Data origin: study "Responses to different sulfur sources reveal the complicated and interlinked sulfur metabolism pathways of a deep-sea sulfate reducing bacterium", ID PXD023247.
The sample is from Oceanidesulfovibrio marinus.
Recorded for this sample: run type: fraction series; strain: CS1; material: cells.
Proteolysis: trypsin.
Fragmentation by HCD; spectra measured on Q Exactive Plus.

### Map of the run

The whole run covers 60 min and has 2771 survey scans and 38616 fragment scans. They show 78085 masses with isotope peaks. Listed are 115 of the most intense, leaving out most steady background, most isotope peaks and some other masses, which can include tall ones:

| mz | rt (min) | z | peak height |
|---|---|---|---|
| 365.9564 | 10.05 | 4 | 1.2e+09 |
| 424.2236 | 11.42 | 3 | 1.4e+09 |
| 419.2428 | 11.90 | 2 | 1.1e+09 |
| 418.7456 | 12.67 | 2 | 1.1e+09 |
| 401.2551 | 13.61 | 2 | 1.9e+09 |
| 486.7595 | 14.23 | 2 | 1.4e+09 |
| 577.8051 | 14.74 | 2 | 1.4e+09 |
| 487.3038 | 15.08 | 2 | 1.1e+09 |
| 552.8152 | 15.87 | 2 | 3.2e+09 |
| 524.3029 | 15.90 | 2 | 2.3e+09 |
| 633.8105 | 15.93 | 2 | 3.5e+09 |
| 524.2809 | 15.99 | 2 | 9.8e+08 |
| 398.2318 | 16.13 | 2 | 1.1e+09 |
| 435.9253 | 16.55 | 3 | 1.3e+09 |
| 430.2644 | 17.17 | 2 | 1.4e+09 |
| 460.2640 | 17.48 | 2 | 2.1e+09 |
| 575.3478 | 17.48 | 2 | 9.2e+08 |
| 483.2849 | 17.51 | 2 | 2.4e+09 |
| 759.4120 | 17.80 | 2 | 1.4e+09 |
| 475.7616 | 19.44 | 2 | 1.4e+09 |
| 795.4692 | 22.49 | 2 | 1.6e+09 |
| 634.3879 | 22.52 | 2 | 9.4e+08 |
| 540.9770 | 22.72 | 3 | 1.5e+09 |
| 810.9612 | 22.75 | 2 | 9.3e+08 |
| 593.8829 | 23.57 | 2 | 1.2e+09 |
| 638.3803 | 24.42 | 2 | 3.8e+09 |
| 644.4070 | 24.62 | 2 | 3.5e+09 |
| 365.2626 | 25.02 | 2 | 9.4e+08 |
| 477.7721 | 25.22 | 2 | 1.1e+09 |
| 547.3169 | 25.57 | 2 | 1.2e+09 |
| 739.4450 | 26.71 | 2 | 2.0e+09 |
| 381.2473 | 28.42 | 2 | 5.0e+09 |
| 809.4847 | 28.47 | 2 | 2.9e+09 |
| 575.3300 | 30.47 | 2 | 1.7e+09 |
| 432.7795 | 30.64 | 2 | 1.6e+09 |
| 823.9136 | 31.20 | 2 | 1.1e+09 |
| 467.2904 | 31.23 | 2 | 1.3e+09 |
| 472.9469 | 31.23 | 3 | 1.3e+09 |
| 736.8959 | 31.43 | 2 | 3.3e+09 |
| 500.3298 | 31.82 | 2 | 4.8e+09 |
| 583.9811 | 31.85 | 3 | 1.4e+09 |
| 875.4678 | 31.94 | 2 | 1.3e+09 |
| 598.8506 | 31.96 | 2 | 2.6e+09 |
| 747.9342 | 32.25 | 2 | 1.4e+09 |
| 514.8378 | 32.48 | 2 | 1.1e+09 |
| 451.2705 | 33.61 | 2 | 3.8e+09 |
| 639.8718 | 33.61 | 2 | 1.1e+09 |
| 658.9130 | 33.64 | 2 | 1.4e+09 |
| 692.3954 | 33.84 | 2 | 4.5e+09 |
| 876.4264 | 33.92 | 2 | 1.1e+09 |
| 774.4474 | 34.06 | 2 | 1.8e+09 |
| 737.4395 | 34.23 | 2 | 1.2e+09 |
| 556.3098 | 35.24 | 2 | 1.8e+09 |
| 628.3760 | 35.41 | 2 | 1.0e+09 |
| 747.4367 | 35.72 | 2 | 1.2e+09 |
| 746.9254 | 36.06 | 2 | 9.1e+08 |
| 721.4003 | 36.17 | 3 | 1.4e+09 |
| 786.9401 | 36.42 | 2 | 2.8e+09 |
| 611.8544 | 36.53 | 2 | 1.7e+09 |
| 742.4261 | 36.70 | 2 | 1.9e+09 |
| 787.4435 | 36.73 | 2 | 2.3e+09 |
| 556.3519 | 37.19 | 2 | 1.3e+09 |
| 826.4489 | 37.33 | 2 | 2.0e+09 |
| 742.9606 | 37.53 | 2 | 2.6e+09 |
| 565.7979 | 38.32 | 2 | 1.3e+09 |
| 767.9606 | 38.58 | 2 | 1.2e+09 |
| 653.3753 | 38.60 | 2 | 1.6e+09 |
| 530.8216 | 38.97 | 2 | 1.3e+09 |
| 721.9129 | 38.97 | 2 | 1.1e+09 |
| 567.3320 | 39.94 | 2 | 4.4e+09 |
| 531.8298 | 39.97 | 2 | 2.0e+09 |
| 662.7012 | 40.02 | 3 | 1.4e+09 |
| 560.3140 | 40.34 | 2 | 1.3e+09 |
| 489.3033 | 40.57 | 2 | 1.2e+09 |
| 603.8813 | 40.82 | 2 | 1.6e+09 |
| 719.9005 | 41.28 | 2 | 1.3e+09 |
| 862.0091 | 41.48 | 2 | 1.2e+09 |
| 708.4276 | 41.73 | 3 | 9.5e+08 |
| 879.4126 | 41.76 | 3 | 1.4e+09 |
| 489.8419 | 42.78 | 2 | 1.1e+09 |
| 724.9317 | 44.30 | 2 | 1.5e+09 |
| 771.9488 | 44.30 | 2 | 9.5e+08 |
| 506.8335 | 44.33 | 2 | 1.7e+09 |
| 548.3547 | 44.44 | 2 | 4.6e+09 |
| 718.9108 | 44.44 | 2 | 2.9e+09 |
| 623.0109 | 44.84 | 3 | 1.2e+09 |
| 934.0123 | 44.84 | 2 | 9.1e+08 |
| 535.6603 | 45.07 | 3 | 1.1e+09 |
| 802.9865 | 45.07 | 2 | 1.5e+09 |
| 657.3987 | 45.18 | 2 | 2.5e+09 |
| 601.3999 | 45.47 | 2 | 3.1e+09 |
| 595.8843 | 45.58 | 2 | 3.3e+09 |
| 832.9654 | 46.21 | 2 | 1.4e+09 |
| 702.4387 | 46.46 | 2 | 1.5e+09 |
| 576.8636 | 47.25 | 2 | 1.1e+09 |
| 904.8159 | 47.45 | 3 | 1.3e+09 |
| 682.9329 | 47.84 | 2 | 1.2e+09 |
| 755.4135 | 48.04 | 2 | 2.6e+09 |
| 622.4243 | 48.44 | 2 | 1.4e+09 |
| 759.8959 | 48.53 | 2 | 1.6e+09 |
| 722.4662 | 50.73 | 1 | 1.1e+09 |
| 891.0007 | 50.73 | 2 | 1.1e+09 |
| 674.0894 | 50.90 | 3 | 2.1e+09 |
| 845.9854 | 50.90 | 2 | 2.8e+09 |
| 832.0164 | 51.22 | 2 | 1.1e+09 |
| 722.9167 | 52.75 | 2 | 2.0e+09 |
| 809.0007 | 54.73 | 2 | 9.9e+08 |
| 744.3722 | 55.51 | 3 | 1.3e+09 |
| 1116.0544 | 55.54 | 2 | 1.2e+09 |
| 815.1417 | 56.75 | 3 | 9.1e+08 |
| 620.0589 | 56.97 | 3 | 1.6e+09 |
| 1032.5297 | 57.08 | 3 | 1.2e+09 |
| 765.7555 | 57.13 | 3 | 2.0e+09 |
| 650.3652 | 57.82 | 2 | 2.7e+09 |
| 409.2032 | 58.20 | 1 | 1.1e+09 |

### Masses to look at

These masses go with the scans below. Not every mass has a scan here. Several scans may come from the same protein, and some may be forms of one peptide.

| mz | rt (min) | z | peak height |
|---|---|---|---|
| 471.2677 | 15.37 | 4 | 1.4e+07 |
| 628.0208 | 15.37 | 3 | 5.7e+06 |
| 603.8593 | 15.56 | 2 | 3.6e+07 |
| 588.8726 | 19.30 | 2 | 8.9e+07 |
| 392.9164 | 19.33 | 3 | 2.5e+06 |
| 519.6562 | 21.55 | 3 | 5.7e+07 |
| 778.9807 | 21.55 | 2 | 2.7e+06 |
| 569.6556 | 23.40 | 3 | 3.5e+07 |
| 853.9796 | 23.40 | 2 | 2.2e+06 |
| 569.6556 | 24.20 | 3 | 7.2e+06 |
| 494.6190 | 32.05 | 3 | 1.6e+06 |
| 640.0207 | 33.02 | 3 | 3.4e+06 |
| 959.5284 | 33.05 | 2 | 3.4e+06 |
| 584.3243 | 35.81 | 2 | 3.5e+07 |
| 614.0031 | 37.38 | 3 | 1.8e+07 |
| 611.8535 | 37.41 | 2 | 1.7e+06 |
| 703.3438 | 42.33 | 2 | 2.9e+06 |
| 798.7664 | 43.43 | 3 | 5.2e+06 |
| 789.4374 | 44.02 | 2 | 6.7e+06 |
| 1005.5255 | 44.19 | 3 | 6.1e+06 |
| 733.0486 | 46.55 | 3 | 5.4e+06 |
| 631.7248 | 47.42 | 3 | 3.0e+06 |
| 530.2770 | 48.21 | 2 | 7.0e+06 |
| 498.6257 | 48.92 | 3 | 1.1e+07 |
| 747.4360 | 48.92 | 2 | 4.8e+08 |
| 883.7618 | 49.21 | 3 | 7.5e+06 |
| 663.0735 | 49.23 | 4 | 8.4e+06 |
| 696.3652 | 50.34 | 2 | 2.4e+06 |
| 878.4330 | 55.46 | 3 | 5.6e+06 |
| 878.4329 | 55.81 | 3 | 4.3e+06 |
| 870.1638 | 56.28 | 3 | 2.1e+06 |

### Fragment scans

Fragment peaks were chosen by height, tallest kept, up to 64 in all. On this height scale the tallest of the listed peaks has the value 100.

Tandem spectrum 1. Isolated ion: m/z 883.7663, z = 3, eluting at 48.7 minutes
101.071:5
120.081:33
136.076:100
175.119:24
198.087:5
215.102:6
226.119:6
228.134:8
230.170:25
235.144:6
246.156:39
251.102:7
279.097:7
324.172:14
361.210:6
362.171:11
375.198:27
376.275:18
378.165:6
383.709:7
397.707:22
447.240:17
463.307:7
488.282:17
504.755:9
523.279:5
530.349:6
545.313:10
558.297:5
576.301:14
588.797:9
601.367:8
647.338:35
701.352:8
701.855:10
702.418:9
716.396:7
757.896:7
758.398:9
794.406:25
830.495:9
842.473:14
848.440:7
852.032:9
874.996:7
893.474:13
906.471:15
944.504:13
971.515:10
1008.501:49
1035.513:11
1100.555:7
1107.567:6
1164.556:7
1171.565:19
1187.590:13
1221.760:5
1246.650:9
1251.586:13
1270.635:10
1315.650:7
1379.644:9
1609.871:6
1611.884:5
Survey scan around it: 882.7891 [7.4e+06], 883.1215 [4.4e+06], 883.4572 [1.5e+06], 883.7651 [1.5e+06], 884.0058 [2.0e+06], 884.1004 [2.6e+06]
Leading candidate: (tmt)-M(ox)AQAFVDYVQSEEGM(ox)TLLEAR
Match probability: 99%
Source protein: Molybdate ABC transporter substrate-binding protein (modA, A0A6P1ZHP4)
Ion assignments:
immonium Q: 101.071
immonium F: 120.081
immonium Y: 136.076
y1+: 175.119
int VD: 215.102
int VQ: 228.134
cleaved tag: 230.170
y2+: 246.156
int DY-CO: 251.102
int DY: 279.097
int FVD: 362.171
y3+: 375.198
int VDY: 378.165
y4+: 488.282
b3+: 576.301
y5+: 601.367
b4+: 647.338
y6+: 702.418
b5+: 794.406
y8-CH4SO+: 842.473
b6+: 893.474
y8+: 906.471
b7-CH4SO+: 944.504
y9-CH4SO+: 971.515
b7+: 1008.501
y9+: 1035.513
y10-CH4SO+: 1100.555
b8-CH4SO+: 1107.567
y10+: 1164.556
b8+: 1171.565
y11-CH4SO+: 1187.590
y11+: 1251.586
b9+: 1270.635
y12-CH4SO+: 1315.650
y12+: 1379.644

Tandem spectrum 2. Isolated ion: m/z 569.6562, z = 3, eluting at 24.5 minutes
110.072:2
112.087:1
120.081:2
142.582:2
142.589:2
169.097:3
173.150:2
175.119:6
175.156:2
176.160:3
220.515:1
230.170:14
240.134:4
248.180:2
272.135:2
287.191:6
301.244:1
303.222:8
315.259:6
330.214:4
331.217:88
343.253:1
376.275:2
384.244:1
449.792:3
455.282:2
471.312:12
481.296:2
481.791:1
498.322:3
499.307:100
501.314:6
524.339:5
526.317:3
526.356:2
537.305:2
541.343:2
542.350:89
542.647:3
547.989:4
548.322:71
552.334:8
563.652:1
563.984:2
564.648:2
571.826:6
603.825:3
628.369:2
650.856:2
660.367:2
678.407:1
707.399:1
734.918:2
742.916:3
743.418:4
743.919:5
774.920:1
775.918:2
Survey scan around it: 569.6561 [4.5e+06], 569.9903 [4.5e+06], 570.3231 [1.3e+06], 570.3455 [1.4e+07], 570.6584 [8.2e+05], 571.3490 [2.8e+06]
Leading candidate: (tmt)-IM(ox)K(tmt)DEDLVNR
Match probability: 90%
Source protein: Acetylornithine aminotransferase (argD, A0A6P1ZEB4)
Ion assignments:
immonium R-NH3: 112.087
y1+: 175.119
cleaved tag: 230.170
y2-NH3+: 272.135
a1+: 315.259
b1+: 343.253
b4++: 481.791
y4+: 501.314
b5-H2O++: 537.305
parent-CH4SO+++: 548.322
parent-H2O+++: 563.652
parent-NH3+++: 563.984
b6++: 603.825
b7++: 660.367

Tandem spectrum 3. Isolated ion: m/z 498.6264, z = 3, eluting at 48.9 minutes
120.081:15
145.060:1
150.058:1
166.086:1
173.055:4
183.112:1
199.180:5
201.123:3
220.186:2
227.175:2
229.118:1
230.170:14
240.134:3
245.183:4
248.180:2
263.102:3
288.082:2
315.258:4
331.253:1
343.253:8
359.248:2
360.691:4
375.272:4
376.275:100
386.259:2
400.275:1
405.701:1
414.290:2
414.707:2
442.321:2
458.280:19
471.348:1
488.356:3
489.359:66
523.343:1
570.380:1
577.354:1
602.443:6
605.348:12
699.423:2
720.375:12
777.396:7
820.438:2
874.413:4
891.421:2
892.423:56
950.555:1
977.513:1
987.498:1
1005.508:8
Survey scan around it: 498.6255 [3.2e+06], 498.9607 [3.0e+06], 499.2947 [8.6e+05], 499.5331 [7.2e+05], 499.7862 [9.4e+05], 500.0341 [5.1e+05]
Leading candidate: (tmt)-IDFDGDLLK(tmt)
Match probability: 99%
Source protein: Trigger factor (tig, A0A6P1ZGE1)
Ion assignments:
immonium F: 120.081
int DG-CO: 145.060
int DG: 173.055
int LL-CO: 199.180
int DL-CO: 201.123
int LL: 227.175
int DL: 229.118
cleaved tag: 230.170
y2++: 245.183
int DF: 263.102
int DGD: 288.082
a1+: 315.258
b1+: 343.253
y1-NH3+: 359.248
y1+: 376.275
b2+: 458.280
y2-H2O+: 471.348
y2+: 489.359
a3+: 577.354
y3+: 602.443
b3+: 605.348
b4+: 720.375
b5+: 777.396
b6-H2O+: 874.413
b6+: 892.423
a7+: 977.513
b7-H2O+: 987.498
b7+: 1005.508

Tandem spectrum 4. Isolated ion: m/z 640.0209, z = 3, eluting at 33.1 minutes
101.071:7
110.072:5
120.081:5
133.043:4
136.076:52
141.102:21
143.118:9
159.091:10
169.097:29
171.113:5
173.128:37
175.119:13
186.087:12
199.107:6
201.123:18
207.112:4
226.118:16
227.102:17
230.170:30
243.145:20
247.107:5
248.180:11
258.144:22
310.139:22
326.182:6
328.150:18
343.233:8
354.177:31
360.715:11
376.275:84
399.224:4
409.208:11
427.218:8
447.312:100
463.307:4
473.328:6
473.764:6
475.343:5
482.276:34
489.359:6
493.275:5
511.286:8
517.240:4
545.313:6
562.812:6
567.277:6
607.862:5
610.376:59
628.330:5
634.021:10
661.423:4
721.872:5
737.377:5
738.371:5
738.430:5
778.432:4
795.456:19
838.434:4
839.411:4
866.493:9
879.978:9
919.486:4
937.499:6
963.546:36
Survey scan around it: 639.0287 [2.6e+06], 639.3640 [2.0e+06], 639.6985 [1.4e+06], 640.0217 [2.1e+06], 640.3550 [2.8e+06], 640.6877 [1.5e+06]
Leading candidate: SIGIGTPETVPAGQYAK(tmt)
Match probability: 99%
Source protein: Molybdate ABC transporter substrate-binding protein (modA, A0A6P1ZHP4)
Ion assignments:
immonium Q: 101.071
immonium Y: 136.076
int PA-CO: 141.102
int IG-CO: 143.118
int PA: 169.097
int IG: 171.113
a2+: 173.128
int GQ: 186.087
int TP: 199.107
b2+: 201.123
int PAG: 226.118
int PE: 227.102
cleaved tag: 230.170
b3+: 258.144
int TPE-H2O: 310.139
int TPE: 328.150
int PAGQ: 354.177
y1+: 376.275
int PETV: 427.218
y2+: 447.312
y7-NH3++: 473.764
y7++: 482.276
b6-H2O+: 511.286
int PAGQY: 517.240
y3+: 610.376
parent-H2O+++: 634.021
b8-H2O+: 737.377
y4+: 738.430
y5-NH3+: 778.432
y5+: 795.456
b9-H2O+: 838.434
y6+: 866.493
b10-H2O+: 937.499
y7+: 963.546

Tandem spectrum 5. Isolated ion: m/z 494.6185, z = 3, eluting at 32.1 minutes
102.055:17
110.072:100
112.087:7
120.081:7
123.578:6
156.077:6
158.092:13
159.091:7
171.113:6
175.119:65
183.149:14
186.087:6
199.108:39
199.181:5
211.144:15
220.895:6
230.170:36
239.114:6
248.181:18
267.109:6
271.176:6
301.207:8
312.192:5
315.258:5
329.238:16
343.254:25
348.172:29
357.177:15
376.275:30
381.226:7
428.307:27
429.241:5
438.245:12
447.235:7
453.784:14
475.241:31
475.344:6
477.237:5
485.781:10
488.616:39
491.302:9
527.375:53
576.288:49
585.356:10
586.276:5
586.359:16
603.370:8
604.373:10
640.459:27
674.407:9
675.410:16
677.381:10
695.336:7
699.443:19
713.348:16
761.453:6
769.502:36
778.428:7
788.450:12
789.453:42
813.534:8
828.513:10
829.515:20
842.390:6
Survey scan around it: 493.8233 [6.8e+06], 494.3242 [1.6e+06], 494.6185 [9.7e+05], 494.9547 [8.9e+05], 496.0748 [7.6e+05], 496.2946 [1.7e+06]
Leading candidate: (tmt)-VVVLEHTGGWR
Match probability: 99%
Source protein: Peptidase M23 (E8L03_17565, A0ABX6NKR2)
Ion assignments:
immonium E: 102.055
immonium H: 110.072
immonium R-NH3: 112.087
y1-NH3+: 158.092
immonium W: 159.091
y1+: 175.119
cleaved tag: 230.170
int HT: 239.114
int EH: 267.109
b1+: 329.238
y6-H2O++: 348.172
y6++: 357.177
b2+: 428.307
b6++: 453.784
y4+: 475.241
parent-H2O+++: 488.616
b3+: 527.375
y5+: 576.288
b4+: 640.459
y6-H2O+: 695.336
y6+: 713.348
b5+: 769.502
y7+: 842.390

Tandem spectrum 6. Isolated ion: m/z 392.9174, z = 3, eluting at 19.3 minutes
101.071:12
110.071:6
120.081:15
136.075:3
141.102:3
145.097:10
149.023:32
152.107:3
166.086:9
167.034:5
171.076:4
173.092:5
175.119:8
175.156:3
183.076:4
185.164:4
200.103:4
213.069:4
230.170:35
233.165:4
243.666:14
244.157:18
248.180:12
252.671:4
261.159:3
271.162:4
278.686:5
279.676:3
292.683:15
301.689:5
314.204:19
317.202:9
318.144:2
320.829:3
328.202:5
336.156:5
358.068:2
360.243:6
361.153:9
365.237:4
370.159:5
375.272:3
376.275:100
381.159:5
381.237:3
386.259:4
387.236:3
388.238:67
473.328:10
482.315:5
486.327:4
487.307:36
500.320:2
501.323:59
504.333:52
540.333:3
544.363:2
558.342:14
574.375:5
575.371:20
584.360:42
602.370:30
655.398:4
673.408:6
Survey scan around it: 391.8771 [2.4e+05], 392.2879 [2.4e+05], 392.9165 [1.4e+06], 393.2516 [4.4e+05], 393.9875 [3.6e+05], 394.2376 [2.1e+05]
Leading candidate: (tmt)-SALTAQK(tmt)
Match probability: 95%
Source protein: Molybdate ABC transporter substrate-binding protein (modA, A0A6P1ZHP4)
Ion assignments:
immonium Q: 101.071
int TA-CO: 145.097
int TA: 173.092
int AQ: 200.103
cleaved tag: 230.170
y2-NH3++: 244.157
y2++: 252.671
y3-NH3++: 279.676
b1+: 317.202
a2+: 360.243
y1+: 376.275
parent-NH3+++: 387.236
b2+: 388.238
a3+: 473.328
y2-NH3+: 487.307
b3+: 501.323
y2+: 504.333
y3-NH3+: 558.342
a4+: 574.375
y3+: 575.371
b4-H2O+: 584.360
b4+: 602.370
b5-H2O+: 655.398
b5+: 673.408

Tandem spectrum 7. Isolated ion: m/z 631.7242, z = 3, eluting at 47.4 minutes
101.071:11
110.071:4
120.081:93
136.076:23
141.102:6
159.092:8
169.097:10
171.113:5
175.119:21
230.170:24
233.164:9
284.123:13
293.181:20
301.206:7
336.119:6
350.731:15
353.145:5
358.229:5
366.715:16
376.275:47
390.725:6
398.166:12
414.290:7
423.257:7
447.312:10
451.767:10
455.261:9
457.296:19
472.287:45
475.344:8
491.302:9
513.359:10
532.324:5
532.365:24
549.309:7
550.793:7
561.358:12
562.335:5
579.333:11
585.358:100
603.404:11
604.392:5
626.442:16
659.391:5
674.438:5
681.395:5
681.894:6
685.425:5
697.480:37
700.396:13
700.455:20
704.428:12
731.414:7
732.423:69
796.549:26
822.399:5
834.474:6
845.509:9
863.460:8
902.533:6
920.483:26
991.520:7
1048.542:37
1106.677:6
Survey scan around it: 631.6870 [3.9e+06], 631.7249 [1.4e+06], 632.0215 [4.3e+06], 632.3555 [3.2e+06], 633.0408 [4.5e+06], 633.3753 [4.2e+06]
Leading candidate: (tmt)-ALVLAVPADNPAGVK(tmt)
Match probability: 99%
Source protein: Molybdate ABC transporter substrate-binding protein (modA, A0A6P1ZHP4)
Ion assignments:
cleaved tag: 230.170
int PAD: 284.123
b1+: 301.206
y5++: 350.731
y1+: 376.275
int PADN: 398.166
b2+: 414.290
y2+: 475.344
b3+: 513.359
y3+: 532.365
y9++: 549.309
y4+: 603.404
b4+: 626.442
y12-H2O++: 681.894
b5+: 697.480
y5+: 700.455
b6+: 796.549

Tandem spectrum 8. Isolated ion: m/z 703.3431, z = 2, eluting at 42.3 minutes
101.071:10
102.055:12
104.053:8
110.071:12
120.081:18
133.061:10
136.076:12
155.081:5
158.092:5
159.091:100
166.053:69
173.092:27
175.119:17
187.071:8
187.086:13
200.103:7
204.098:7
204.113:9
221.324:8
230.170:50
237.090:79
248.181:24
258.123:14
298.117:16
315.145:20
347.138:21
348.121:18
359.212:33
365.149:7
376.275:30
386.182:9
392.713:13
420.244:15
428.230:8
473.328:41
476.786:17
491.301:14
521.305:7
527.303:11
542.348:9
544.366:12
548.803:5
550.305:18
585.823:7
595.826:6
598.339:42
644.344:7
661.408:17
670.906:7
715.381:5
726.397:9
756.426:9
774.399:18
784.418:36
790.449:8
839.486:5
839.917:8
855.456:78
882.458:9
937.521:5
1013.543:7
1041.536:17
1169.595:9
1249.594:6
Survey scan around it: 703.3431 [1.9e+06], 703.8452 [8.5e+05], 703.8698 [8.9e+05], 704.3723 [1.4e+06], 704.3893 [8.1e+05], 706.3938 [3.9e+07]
Leading candidate: (tmt)-EPAAWAWQAM(ox)
Match probability: 99%
Source protein: Acetylornithine aminotransferase (argD, A0A6P1ZEB4)
Ion assignments:
immonium Q: 101.071
immonium E: 102.055
immonium M: 104.053
immonium W: 159.091
y1+: 166.053
y2-CH4SO+: 173.092
int QA: 200.103
cleaved tag: 230.170
y2+: 237.090
int AW: 258.123
int WQ: 315.145
y3-H2O+: 347.138
y3-NH3+: 348.121
b1+: 359.212
y3+: 365.149
int AWQ: 386.182
b3+: 527.303
b4+: 598.339
a5+: 756.426
b5+: 784.418
b6+: 855.456
a7+: 1013.543
b7+: 1041.536
b8+: 1169.595

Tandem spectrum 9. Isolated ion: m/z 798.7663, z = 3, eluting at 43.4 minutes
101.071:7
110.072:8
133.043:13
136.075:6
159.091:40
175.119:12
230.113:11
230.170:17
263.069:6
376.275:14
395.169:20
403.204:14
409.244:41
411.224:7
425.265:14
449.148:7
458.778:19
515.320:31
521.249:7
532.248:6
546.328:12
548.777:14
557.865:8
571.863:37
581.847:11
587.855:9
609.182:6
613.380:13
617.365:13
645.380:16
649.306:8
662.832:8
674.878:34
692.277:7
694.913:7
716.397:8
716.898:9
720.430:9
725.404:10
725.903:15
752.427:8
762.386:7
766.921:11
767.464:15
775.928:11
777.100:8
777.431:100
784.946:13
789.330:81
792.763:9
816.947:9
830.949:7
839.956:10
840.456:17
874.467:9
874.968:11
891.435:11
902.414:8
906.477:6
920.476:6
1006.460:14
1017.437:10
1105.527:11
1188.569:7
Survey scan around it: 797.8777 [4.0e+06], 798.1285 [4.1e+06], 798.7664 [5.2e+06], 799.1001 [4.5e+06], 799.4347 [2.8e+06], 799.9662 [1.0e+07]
Leading candidate: (tmt)-DK(tmt)DVLLM(ox)VDEIQTGMGR
Match probability: 99%
Source protein: Acetylornithine aminotransferase (argD, A0A6P1ZEB4)
Ion assignments:
immonium Q: 101.071
y1+: 175.119
cleaved tag: 230.170
b3++: 409.244
b4++: 458.778
b5++: 515.320
y5+: 521.249
b6++: 571.863
b7++: 645.380
y6+: 649.306
b8++: 694.913
b9++: 752.427
y7+: 762.386
parent-CH4SO+++: 777.431
parent-H2O+++: 792.763
b10++: 816.947
y8+: 891.435
y9+: 1006.460
y10+: 1105.527
y11-CH4SO+: 1188.569
Likely also present: (tmt)-K(tmt)FDIEAADTTQC(cam)WM(ox)DIPC(cam)EGGNR [z=4] - y4+ 403.204, y5+ 532.248, y6+ 692.277, y7+ 789.330, y8+ 902.414, y9+ 1017.437

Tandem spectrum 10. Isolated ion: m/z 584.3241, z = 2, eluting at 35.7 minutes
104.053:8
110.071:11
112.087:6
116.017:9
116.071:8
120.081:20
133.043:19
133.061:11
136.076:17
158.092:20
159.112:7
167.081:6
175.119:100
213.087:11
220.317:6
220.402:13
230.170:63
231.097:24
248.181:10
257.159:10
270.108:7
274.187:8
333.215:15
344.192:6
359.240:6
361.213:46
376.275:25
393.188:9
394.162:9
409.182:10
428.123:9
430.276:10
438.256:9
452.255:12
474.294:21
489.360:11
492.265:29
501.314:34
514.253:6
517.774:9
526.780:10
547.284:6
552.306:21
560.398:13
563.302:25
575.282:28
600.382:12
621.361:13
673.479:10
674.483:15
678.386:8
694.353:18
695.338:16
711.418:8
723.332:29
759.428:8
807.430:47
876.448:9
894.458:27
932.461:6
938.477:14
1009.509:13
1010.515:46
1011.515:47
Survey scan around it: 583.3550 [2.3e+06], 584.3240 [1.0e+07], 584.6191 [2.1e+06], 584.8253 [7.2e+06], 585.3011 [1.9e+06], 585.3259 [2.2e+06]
Leading candidate: (tmt)-MIFGESVR
Match probability: 99%
Source protein: Molybdate ABC transporter substrate-binding protein (modA, A0A6P1ZHP4)
Ion assignments:
immonium M: 104.053
immonium R-NH3: 112.087
immonium F: 120.081
y1-NH3+: 158.092
y1+: 175.119
cleaved tag: 230.170
y2-NH3+: 257.159
y2+: 274.187
a1+: 333.215
y3-NH3+: 344.192
b1+: 361.213
b2+: 474.294
y5+: 547.284
b3+: 621.361
b4+: 678.386
y6+: 694.353
b5+: 807.430
b6-H2O+: 876.448
b6+: 894.458

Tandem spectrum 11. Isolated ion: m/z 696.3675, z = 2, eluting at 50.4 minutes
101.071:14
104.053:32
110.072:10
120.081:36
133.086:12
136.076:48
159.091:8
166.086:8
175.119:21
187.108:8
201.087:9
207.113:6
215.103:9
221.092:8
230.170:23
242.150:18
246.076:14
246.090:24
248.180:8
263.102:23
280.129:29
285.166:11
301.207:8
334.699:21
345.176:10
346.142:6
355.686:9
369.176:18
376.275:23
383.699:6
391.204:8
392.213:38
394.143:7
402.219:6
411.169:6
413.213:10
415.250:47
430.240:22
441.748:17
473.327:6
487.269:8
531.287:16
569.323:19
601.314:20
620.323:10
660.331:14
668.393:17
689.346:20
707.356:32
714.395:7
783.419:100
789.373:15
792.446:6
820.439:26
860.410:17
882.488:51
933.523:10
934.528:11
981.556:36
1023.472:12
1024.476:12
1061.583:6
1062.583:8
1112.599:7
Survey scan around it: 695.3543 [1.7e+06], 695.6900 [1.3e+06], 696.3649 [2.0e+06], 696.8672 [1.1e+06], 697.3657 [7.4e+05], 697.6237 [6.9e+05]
Leading candidate: (tmt)-ANPGVDVVMNF
Match probability: 99%
Source protein: Molybdate ABC transporter substrate-binding protein (modA, A0A6P1ZHP4)
Ion assignments:
immonium M: 104.053
immonium F: 120.081
y1+: 166.086
cleaved tag: 230.170
y2-NH3+: 263.102
y2+: 280.129
b1+: 301.207
int PGVD: 369.176
y3-NH3+: 394.143
y3+: 411.169
b2+: 415.250
b4+: 569.323
b5+: 668.393
b6+: 783.419
b7+: 882.488
b8+: 981.556
b9+: 1112.599

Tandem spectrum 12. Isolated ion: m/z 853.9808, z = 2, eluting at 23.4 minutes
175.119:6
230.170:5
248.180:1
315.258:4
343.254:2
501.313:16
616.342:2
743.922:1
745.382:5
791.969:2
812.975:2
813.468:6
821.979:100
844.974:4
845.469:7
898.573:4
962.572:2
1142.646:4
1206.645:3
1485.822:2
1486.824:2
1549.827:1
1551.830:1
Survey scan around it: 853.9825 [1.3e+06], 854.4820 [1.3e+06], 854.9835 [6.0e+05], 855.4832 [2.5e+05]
Same neutral mass as scan 2, at another charge. Recurring here: that scan's b1+, y1+ and y4+.
Leading candidate: (tmt)-IM(ox)K(tmt)DEDLVNR
Match probability: 99%
Source protein: Acetylornithine aminotransferase (argD, A0A6P1ZEB4)
Ion assignments:
y1+: 175.119
cleaved tag: 230.170
a1+: 315.258
b1+: 343.254
y4+: 501.313
y5+: 616.342
y6+: 745.382
parent-CH4SO++: 821.979
parent-H2O++: 844.974
parent-NH3++: 845.469
b4-CH4SO+: 898.573
b4+: 962.572
b6-CH4SO+: 1142.646
b6+: 1206.645

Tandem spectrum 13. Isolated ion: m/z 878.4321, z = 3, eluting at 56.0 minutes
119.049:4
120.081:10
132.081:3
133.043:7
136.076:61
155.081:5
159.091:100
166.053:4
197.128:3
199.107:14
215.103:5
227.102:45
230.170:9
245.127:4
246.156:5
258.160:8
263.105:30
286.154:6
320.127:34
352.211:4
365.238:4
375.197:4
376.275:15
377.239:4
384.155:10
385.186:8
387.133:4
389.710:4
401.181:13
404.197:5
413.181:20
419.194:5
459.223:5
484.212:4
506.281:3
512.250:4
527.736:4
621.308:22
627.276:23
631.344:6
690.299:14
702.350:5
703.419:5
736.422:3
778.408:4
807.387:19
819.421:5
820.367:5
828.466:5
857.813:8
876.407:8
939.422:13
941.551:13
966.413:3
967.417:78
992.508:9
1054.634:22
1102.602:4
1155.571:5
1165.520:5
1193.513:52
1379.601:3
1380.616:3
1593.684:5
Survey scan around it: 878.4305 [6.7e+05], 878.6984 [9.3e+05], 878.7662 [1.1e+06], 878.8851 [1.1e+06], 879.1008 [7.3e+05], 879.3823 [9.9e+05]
Compared with scan 1, the neutral mass is about 16.00 Da lighter. Shared peaks include that scan's y2+ and y3+. Moved by the same mass: that scan's b4+ to 631.344, b5+ to 778.408, b7+ to 992.508, b8+ to 1155.571.
Leading candidate: (tmt)-MAQAFVDYVQSEEGM(ox)TLLEAR
Match probability: 90%
Source protein: Molybdate ABC transporter substrate-binding protein (modA, A0A6P1ZHP4)
Ion assignments:
immonium F: 120.081
immonium Y: 136.076
cleaved tag: 230.170
y2+: 246.156
y3+: 375.197
b4+: 631.344
b5+: 778.408
b7+: 992.508
b8+: 1155.571

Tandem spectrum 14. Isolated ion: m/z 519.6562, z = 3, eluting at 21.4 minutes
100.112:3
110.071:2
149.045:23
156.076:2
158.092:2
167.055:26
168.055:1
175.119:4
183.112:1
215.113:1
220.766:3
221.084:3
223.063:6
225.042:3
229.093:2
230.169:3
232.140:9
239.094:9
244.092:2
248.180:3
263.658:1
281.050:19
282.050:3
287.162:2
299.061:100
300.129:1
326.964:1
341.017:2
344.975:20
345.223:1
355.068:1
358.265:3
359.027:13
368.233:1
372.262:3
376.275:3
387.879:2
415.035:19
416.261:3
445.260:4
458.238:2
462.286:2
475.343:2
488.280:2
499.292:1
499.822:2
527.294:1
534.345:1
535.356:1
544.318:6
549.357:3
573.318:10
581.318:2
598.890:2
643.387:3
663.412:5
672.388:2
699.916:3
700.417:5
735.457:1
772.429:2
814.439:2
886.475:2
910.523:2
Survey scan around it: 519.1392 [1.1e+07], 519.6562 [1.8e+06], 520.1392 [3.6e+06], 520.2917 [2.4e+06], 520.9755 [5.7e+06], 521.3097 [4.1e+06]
Leading candidate: (tmt)-GK(tmt)VPASVVEGR
Match probability: 90%
Source protein: Trigger factor (tig, A0A6P1ZGE1)
Ion assignments:
y1-NH3+: 158.092
y1+: 175.119
y2-NH3+: 215.113
cleaved tag: 230.169
y2+: 232.140
b3++: 372.262
b6++: 499.822
b7++: 549.357
b8++: 598.890
b9++: 663.412
y8+: 814.439

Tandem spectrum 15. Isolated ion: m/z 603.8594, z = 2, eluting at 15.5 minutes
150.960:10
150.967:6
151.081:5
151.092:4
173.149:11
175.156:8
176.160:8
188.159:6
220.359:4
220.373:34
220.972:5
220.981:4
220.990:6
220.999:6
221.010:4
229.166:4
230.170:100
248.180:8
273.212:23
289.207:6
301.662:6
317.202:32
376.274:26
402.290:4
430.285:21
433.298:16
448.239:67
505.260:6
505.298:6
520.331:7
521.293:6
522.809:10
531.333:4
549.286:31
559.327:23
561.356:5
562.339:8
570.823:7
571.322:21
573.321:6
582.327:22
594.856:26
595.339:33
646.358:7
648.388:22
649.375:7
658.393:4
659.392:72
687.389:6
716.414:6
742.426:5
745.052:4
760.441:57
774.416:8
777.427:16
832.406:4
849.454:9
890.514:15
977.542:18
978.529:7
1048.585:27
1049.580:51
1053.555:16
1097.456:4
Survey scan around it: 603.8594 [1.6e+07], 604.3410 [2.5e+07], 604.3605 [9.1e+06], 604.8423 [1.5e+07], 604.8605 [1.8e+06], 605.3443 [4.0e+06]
Leading candidate: (tmt)-SLESQGK(tmt)
Match probability: 99%
Source protein: Trigger factor (tig, A0A6P1ZGE1)
Ion assignments:
cleaved tag: 230.170
a1+: 289.207
b1+: 317.202
y1+: 376.274
a2+: 402.290
b2+: 430.285
y2+: 433.298
a3+: 531.333
b3+: 559.327
y3+: 561.356
parent-H2O++: 594.856
parent-NH3++: 595.339
b4+: 646.358
y4+: 648.388
b5+: 774.416
y5+: 777.427
y6+: 890.514

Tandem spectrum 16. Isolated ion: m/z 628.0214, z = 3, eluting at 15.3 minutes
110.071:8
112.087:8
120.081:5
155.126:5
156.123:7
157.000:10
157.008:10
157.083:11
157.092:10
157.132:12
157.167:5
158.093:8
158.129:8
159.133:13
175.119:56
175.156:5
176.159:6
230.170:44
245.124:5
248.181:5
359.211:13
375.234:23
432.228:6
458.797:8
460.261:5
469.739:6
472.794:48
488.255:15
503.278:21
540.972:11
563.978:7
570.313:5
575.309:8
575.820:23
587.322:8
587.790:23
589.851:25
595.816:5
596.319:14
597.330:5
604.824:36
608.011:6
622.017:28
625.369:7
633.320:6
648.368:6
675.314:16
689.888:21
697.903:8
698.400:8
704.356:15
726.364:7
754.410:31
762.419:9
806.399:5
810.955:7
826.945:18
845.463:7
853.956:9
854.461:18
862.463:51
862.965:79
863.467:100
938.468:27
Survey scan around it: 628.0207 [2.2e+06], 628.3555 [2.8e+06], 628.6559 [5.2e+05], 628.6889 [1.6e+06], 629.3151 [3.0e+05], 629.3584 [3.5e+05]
Leading candidate: (tmt)-EEVK(tmt)PHAEELSR
Match probability: 99%
Source protein: Trigger factor (tig, A0A6P1ZGE1)
Ion assignments:
immonium H: 110.071
immonium R-NH3: 112.087
y1-NH3+: 158.093
y1+: 175.119
cleaved tag: 230.170
y2-NH3+: 245.124
b1+: 359.211
y3+: 375.234
a2+: 460.261
y8++: 469.739
b4++: 472.794
b2+: 488.255
b3+: 587.322
b6++: 589.851
parent-H2O+++: 622.017
b7++: 625.369
y5+: 633.320
y9++: 648.368
b8++: 689.888
y10++: 697.903
y10++ iso1: 698.400
y6+: 704.356
b9++: 754.410
y11++: 762.419
b10++: 810.955
b11-H2O++: 845.463
b11++: 854.461
y8+: 938.468

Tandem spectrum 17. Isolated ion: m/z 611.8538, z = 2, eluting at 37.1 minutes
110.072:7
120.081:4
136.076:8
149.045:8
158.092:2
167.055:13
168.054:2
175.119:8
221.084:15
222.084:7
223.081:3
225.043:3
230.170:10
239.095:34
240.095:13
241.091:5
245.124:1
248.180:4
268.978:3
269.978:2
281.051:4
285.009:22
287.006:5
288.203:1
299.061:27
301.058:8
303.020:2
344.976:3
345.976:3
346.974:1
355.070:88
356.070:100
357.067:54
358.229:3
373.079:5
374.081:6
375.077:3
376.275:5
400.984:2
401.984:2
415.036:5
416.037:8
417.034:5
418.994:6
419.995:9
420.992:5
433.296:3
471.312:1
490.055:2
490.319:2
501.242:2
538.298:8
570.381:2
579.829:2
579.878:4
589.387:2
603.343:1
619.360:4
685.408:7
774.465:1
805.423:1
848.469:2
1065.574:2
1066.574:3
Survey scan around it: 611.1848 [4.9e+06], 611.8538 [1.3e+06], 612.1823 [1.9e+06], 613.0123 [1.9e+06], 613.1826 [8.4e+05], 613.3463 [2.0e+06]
Leading candidate: (tmt)-QVLDYLSR
Match probability: 90%
Source protein: Molybdate ABC transporter substrate-binding protein (modA, A0A6P1ZHP4)
Ion assignments:
immonium Y: 136.076
y1-NH3+: 158.092
y1+: 175.119
cleaved tag: 230.170
y2-NH3+: 245.124
b1+: 358.229
y4+: 538.298
b3+: 570.381
parent-NH3++: 603.343
b4+: 685.408
b5+: 848.469

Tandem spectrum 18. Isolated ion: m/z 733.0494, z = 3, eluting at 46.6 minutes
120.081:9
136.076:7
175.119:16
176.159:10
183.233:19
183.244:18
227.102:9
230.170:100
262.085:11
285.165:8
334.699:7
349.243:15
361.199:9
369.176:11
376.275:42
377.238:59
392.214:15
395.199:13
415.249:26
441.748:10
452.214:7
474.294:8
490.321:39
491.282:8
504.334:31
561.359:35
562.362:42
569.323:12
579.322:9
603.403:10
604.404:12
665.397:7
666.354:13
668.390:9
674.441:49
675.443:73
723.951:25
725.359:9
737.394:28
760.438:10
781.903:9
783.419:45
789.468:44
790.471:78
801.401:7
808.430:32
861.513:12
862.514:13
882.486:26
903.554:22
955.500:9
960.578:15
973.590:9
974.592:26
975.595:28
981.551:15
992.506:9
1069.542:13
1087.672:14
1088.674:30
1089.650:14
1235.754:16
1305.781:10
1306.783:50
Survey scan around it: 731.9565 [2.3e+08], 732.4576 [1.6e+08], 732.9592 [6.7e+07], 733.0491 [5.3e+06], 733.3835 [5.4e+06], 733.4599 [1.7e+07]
Against scan 11, the neutral mass is about 805.41 Da heavier. Recurring here: scan 11's b2+, b4+, b5+, b6+, b7+ and b8+.
Leading candidate: (tmt)-ANPGVDVVM(ox)NFAASGALYR
Match probability: 99%
Source protein: Molybdate ABC transporter substrate-binding protein (modA, A0A6P1ZHP4)
Ion assignments:
immonium F: 120.081
immonium Y: 136.076
y1+: 175.119
cleaved tag: 230.170
b2+: 415.249
b4+: 569.323
y5+: 579.322
y6+: 666.354
b5+: 668.390
y7+: 737.394
b6+: 783.419
y8+: 808.430
b7+: 882.486
y9+: 955.500
b8+: 981.551
y10+: 1069.542
Likely also present: (tmt)-FLAIDAVQK(tmt) [z=2] - y1+ 376.275, b2+ 490.321, y2+ 504.334, b3+ 561.359, y3+ 603.403, b4+ 674.441, b5+ 789.468, y7+ 973.590

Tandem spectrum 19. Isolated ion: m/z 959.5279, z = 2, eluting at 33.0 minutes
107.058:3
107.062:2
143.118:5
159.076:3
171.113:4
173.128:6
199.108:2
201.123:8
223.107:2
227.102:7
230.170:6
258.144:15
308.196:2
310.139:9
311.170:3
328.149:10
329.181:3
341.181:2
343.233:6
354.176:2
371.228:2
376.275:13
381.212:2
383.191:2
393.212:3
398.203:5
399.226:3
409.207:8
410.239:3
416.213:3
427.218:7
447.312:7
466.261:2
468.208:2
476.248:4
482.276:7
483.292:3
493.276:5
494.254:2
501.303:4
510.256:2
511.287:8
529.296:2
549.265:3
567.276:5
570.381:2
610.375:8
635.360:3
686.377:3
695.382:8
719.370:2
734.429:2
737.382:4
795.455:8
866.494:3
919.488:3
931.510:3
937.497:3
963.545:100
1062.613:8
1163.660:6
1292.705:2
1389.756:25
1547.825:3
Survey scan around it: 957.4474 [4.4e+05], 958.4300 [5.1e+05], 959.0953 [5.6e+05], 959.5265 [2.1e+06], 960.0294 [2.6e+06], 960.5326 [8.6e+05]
The same neutral mass as scan 4, at another charge and at about the same time. Recurring here: that scan's b2+, b3+, y1+, y2+, y3+, y5+, y6+ and y7+.
Leading candidate: SIGIGTPETVPAGQYAK(tmt)
Match probability: 99%
Source protein: Molybdate ABC transporter substrate-binding protein (modA, A0A6P1ZHP4)
Ion assignments:
int IG-CO: 143.118
int GT: 159.076
int IG: 171.113
a2+: 173.128
int TP: 199.108
b2+: 201.123
int PE: 227.102
cleaved tag: 230.170
b3+: 258.144
int TPE-H2O: 310.139
int TPE: 328.149
int GIGT: 329.181
a4+: 343.233
int PAGQ: 354.176
b4+: 371.228
y1+: 376.275
b5-H2O+: 410.239
int PETV: 427.218
y2+: 447.312
a6+: 501.303
b6-H2O+: 511.287
b6+: 529.296
y3+: 610.375
y11-H2O++: 686.377
y11++: 695.382
b8-H2O+: 737.382
y5+: 795.455
y6+: 866.494
b10-H2O+: 937.497
y7+: 963.545
y8+: 1062.613
y9+: 1163.660
y10+: 1292.705
y11+: 1389.756
y13+: 1547.825

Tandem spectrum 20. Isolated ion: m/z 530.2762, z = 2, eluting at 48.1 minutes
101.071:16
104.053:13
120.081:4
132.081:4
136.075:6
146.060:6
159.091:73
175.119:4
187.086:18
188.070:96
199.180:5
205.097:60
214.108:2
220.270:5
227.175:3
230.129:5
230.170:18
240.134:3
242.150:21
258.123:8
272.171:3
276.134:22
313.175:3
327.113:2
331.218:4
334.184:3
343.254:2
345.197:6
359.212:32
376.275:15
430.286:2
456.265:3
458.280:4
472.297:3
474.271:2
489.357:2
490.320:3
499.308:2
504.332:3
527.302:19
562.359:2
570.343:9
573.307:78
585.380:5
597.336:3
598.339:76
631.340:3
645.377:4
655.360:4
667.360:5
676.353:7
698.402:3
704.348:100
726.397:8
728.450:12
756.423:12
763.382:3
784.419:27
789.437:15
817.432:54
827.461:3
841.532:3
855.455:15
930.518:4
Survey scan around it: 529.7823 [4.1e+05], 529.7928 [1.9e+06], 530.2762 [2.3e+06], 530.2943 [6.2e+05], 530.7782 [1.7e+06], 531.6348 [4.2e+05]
Against scan 8, this peptide measures about 346.13 Da lighter. Recurring here: scan 8's b1+, b3+, b4+, b5+ and b6+.
Leading candidate: (tmt)-EPAAWAW
Match probability: 99%
Source protein: Acetylornithine aminotransferase (argD, A0A6P1ZEB4)
Ion assignments:
immonium W: 159.091
y1-H2O+: 187.086
y1+: 205.097
cleaved tag: 230.170
int PAA: 240.134
y2-H2O+: 258.123
y2+: 276.134
a1+: 331.218
b1+: 359.212
b2+: 456.265
a3+: 499.308
b3+: 527.302
a4+: 570.343
b4+: 598.339
a5+: 756.423
b5+: 784.419
a6+: 827.461
b6+: 855.455

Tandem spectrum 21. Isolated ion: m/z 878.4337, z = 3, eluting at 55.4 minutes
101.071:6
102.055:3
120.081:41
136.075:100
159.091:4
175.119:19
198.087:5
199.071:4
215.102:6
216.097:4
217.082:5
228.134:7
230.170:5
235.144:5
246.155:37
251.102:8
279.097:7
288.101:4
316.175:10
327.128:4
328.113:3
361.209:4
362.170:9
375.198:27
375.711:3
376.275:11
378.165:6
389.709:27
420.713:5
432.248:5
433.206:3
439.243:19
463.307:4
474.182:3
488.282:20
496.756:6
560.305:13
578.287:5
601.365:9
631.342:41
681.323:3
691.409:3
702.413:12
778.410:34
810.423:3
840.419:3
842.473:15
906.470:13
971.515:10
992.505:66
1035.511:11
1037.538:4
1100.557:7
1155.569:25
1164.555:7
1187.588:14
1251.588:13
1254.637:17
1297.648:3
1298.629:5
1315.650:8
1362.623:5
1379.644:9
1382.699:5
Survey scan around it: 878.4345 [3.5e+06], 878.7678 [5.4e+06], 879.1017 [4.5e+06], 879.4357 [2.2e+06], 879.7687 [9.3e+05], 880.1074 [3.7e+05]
The same precursor as scan 13. Shared peaks include scan 13's b4+, b5+, b7+, b8+, y2+ and y3+.
Leading candidate: (tmt)-MAQAFVDYVQSEEGM(ox)TLLEAR
Match probability: 99%
Source protein: Molybdate ABC transporter substrate-binding protein (modA, A0A6P1ZHP4)
Ion assignments:
immonium Q: 101.071
immonium E: 102.055
immonium F: 120.081
immonium Y: 136.075
y1+: 175.119
int QS-H2O: 198.087
int SE-H2O: 199.071
int VD: 215.102
int QS: 216.097
int SE: 217.082
int VQ: 228.134
cleaved tag: 230.170
y2+: 246.155
int DY-CO: 251.102
int DY: 279.097
b1+: 361.209
int FVD: 362.170
y3+: 375.198
int VDY: 378.165
b2+: 432.248
int AFVD: 433.206
int QSEE: 474.182
y4+: 488.282
b3+: 560.305
y5+: 601.365
b4+: 631.342
y12-H2O++: 681.323
y6+: 702.413
b5+: 778.410
y8-CH4SO+: 842.473
y8+: 906.470
y9-CH4SO+: 971.515
b7+: 992.505
y9+: 1035.511
y10-CH4SO+: 1100.557
b8+: 1155.569
y10+: 1164.555
y11-CH4SO+: 1187.588
y11+: 1251.588
b9+: 1254.637
y12-CH4SO+: 1315.650
y12-NH3+: 1362.623
y12+: 1379.644
b10+: 1382.699

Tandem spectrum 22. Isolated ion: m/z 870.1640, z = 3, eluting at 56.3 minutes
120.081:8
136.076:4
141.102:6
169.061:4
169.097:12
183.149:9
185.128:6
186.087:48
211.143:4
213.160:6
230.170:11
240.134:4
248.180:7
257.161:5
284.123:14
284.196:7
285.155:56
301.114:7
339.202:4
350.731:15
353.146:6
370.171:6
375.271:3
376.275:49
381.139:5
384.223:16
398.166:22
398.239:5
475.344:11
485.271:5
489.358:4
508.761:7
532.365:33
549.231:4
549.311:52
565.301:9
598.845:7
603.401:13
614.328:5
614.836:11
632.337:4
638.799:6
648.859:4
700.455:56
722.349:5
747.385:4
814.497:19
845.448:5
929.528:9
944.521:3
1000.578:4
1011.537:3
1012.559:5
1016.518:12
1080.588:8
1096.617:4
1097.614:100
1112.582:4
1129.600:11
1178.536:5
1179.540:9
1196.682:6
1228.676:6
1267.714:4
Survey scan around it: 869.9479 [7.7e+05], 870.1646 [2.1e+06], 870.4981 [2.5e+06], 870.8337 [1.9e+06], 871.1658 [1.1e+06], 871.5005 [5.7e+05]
Relative to scan 7, this peptide measures about 715.32 Da heavier. The peaks in common include that scan's y1+, y2+, y3+, y4+, y5+, y5++ and y9++. Moved by the same mass: scan 7's b1+ to 1016.518 (b10+ here), b2+ to 1129.600 (b11+ here), b3+ to 1228.676 (b12+ here).
Leading candidate: ANVVTFAQNALVLAVPADNPAGVK(tmt)
Match probability: 99%
Source protein: Molybdate ABC transporter substrate-binding protein (modA, A0A6P1ZHP4)
Ion assignments:
immonium F: 120.081
int PA-CO: 141.102
b2-NH3+: 169.061
int PA: 169.097
int AL: 185.128
b2+: 186.087
int LV: 213.160
cleaved tag: 230.170
a3+: 257.161
int PAD: 284.123
int ALV: 284.196
b3+: 285.155
int ADN: 301.114
int AVPA: 339.202
y5++: 350.731
y1+: 376.275
b4+: 384.223
int PADN: 398.166
int NALV: 398.239
y2+: 475.344
b5+: 485.271
y3+: 532.365
y9++: 549.311
y10++: 598.845
y4+: 603.401
b6-H2O+: 614.328
b6+: 632.337
y5+: 700.455
y6+: 814.497
y7+: 929.528
b10+: 1016.518
y9-NH3+: 1080.588
y9+: 1097.614
b11-NH3+: 1112.582
b11+: 1129.600
y10+: 1196.682
b12+: 1228.676
y11+: 1267.714

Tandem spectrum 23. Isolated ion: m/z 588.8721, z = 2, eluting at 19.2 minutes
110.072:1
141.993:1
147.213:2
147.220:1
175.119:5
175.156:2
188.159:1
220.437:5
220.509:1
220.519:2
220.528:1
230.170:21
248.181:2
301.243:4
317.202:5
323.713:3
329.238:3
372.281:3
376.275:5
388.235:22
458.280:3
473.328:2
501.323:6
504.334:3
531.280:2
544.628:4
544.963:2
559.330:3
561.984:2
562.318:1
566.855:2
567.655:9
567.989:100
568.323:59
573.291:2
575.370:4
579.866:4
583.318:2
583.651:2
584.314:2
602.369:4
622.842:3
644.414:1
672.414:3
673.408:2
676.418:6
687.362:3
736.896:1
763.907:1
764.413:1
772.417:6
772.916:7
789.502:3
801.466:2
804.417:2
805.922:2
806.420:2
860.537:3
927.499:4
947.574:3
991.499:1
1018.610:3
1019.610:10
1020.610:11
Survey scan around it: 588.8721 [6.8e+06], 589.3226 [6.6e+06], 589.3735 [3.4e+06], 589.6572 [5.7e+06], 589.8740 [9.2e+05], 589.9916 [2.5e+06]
Same neutral mass as scan 6, in a different charge state and at about the same time. Shared peaks include that scan's b1+, b2+, b3+, b4+, b5+, y1+, y2+ and y3+.
Leading candidate: (tmt)-SALTAQK(tmt)
Match probability: 99%
Source protein: Molybdate ABC transporter substrate-binding protein (modA, A0A6P1ZHP4)
Ion assignments:
cleaved tag: 230.170
b1+: 317.202
y1+: 376.275
b2+: 388.235
a3+: 473.328
b3+: 501.323
y2+: 504.334
y3+: 575.370
parent-H2O++: 579.866
b4+: 602.369
b5+: 673.408
y4+: 676.418
y5+: 789.502
b6+: 801.466
y6+: 860.537

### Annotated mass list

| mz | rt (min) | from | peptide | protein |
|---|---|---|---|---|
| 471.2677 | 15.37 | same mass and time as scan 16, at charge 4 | (tmt)-EEVK(tmt)PHAEELSR | tig |
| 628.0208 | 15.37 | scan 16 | (tmt)-EEVK(tmt)PHAEELSR | tig |
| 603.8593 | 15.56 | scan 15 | (tmt)-SLESQGK(tmt) | tig |
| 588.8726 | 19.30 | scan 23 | (tmt)-SALTAQK(tmt) | modA |
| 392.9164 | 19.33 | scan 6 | (tmt)-SALTAQK(tmt) | modA |
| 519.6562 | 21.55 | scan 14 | (tmt)-GK(tmt)VPASVVEGR | tig |
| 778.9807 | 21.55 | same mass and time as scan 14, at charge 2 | (tmt)-GK(tmt)VPASVVEGR | tig |
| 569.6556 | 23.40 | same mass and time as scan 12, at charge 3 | (tmt)-IM(ox)K(tmt)DEDLVNR | argD |
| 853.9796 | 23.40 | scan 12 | (tmt)-IM(ox)K(tmt)DEDLVNR | argD |
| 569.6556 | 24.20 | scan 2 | (tmt)-IM(ox)K(tmt)DEDLVNR | argD |
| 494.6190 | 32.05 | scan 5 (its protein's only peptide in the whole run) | (tmt)-VVVLEHTGGWR | Peptidase M23 (A0ABX6NKR2) (rests on one peptide) |
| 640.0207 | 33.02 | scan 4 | SIGIGTPETVPAGQYAK(tmt) | modA |
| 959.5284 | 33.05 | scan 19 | SIGIGTPETVPAGQYAK(tmt) | modA |
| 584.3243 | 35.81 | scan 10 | (tmt)-MIFGESVR | modA |
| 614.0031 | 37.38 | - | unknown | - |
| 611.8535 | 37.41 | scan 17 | (tmt)-QVLDYLSR | modA |
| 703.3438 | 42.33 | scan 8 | (tmt)-EPAAWAWQAM(ox) | argD |
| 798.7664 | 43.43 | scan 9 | (tmt)-DK(tmt)DVLLM(ox)VDEIQTGMGR | argD |
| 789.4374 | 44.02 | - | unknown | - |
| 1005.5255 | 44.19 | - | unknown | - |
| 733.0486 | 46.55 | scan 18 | (tmt)-ANPGVDVVM(ox)NFAASGALYR | modA |
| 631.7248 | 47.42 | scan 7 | (tmt)-ALVLAVPADNPAGVK(tmt) | modA |
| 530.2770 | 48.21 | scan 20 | (tmt)-EPAAWAW | argD |
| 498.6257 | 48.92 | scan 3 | (tmt)-IDFDGDLLK(tmt) | tig |
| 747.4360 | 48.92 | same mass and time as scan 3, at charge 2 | (tmt)-IDFDGDLLK(tmt) | tig |
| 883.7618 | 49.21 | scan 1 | (tmt)-M(ox)AQAFVDYVQSEEGM(ox)TLLEAR | modA |
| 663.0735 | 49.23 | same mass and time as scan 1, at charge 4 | (tmt)-M(ox)AQAFVDYVQSEEGM(ox)TLLEAR | modA |
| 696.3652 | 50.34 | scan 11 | (tmt)-ANPGVDVVMNF | modA |
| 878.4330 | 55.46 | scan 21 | (tmt)-MAQAFVDYVQSEEGM(ox)TLLEAR | modA |
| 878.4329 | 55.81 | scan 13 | (tmt)-MAQAFVDYVQSEEGM(ox)TLLEAR | modA |
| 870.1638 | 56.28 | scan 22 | ANVVTFAQNALVLAVPADNPAGVK(tmt) | modA |

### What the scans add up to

- Scans 1, 4, 6, 7, 10, 11, 13, 17, 18, 19, 21, 22 and 23: 9 peptides of Molybdate ABC transporter substrate-binding protein (modA, A0A6P1ZHP4). These scans cover residues 51-69, 100-123, 135-158, 167-182 and 229-249 of its 254 residues.
- Scans 2, 8, 9, 12 and 20: 4 peptides of Acetylornithine aminotransferase (argD, A0A6P1ZEB4). These scans cover residues 217-233, 300-309 and 348-357 of its 398 residues.
- Scans 3, 14, 15 and 16: 4 peptides of Trigger factor (tig, A0A6P1ZGE1). These scans cover residues 47-57, 90-98, 330-336 and 343-354 of its 451 residues.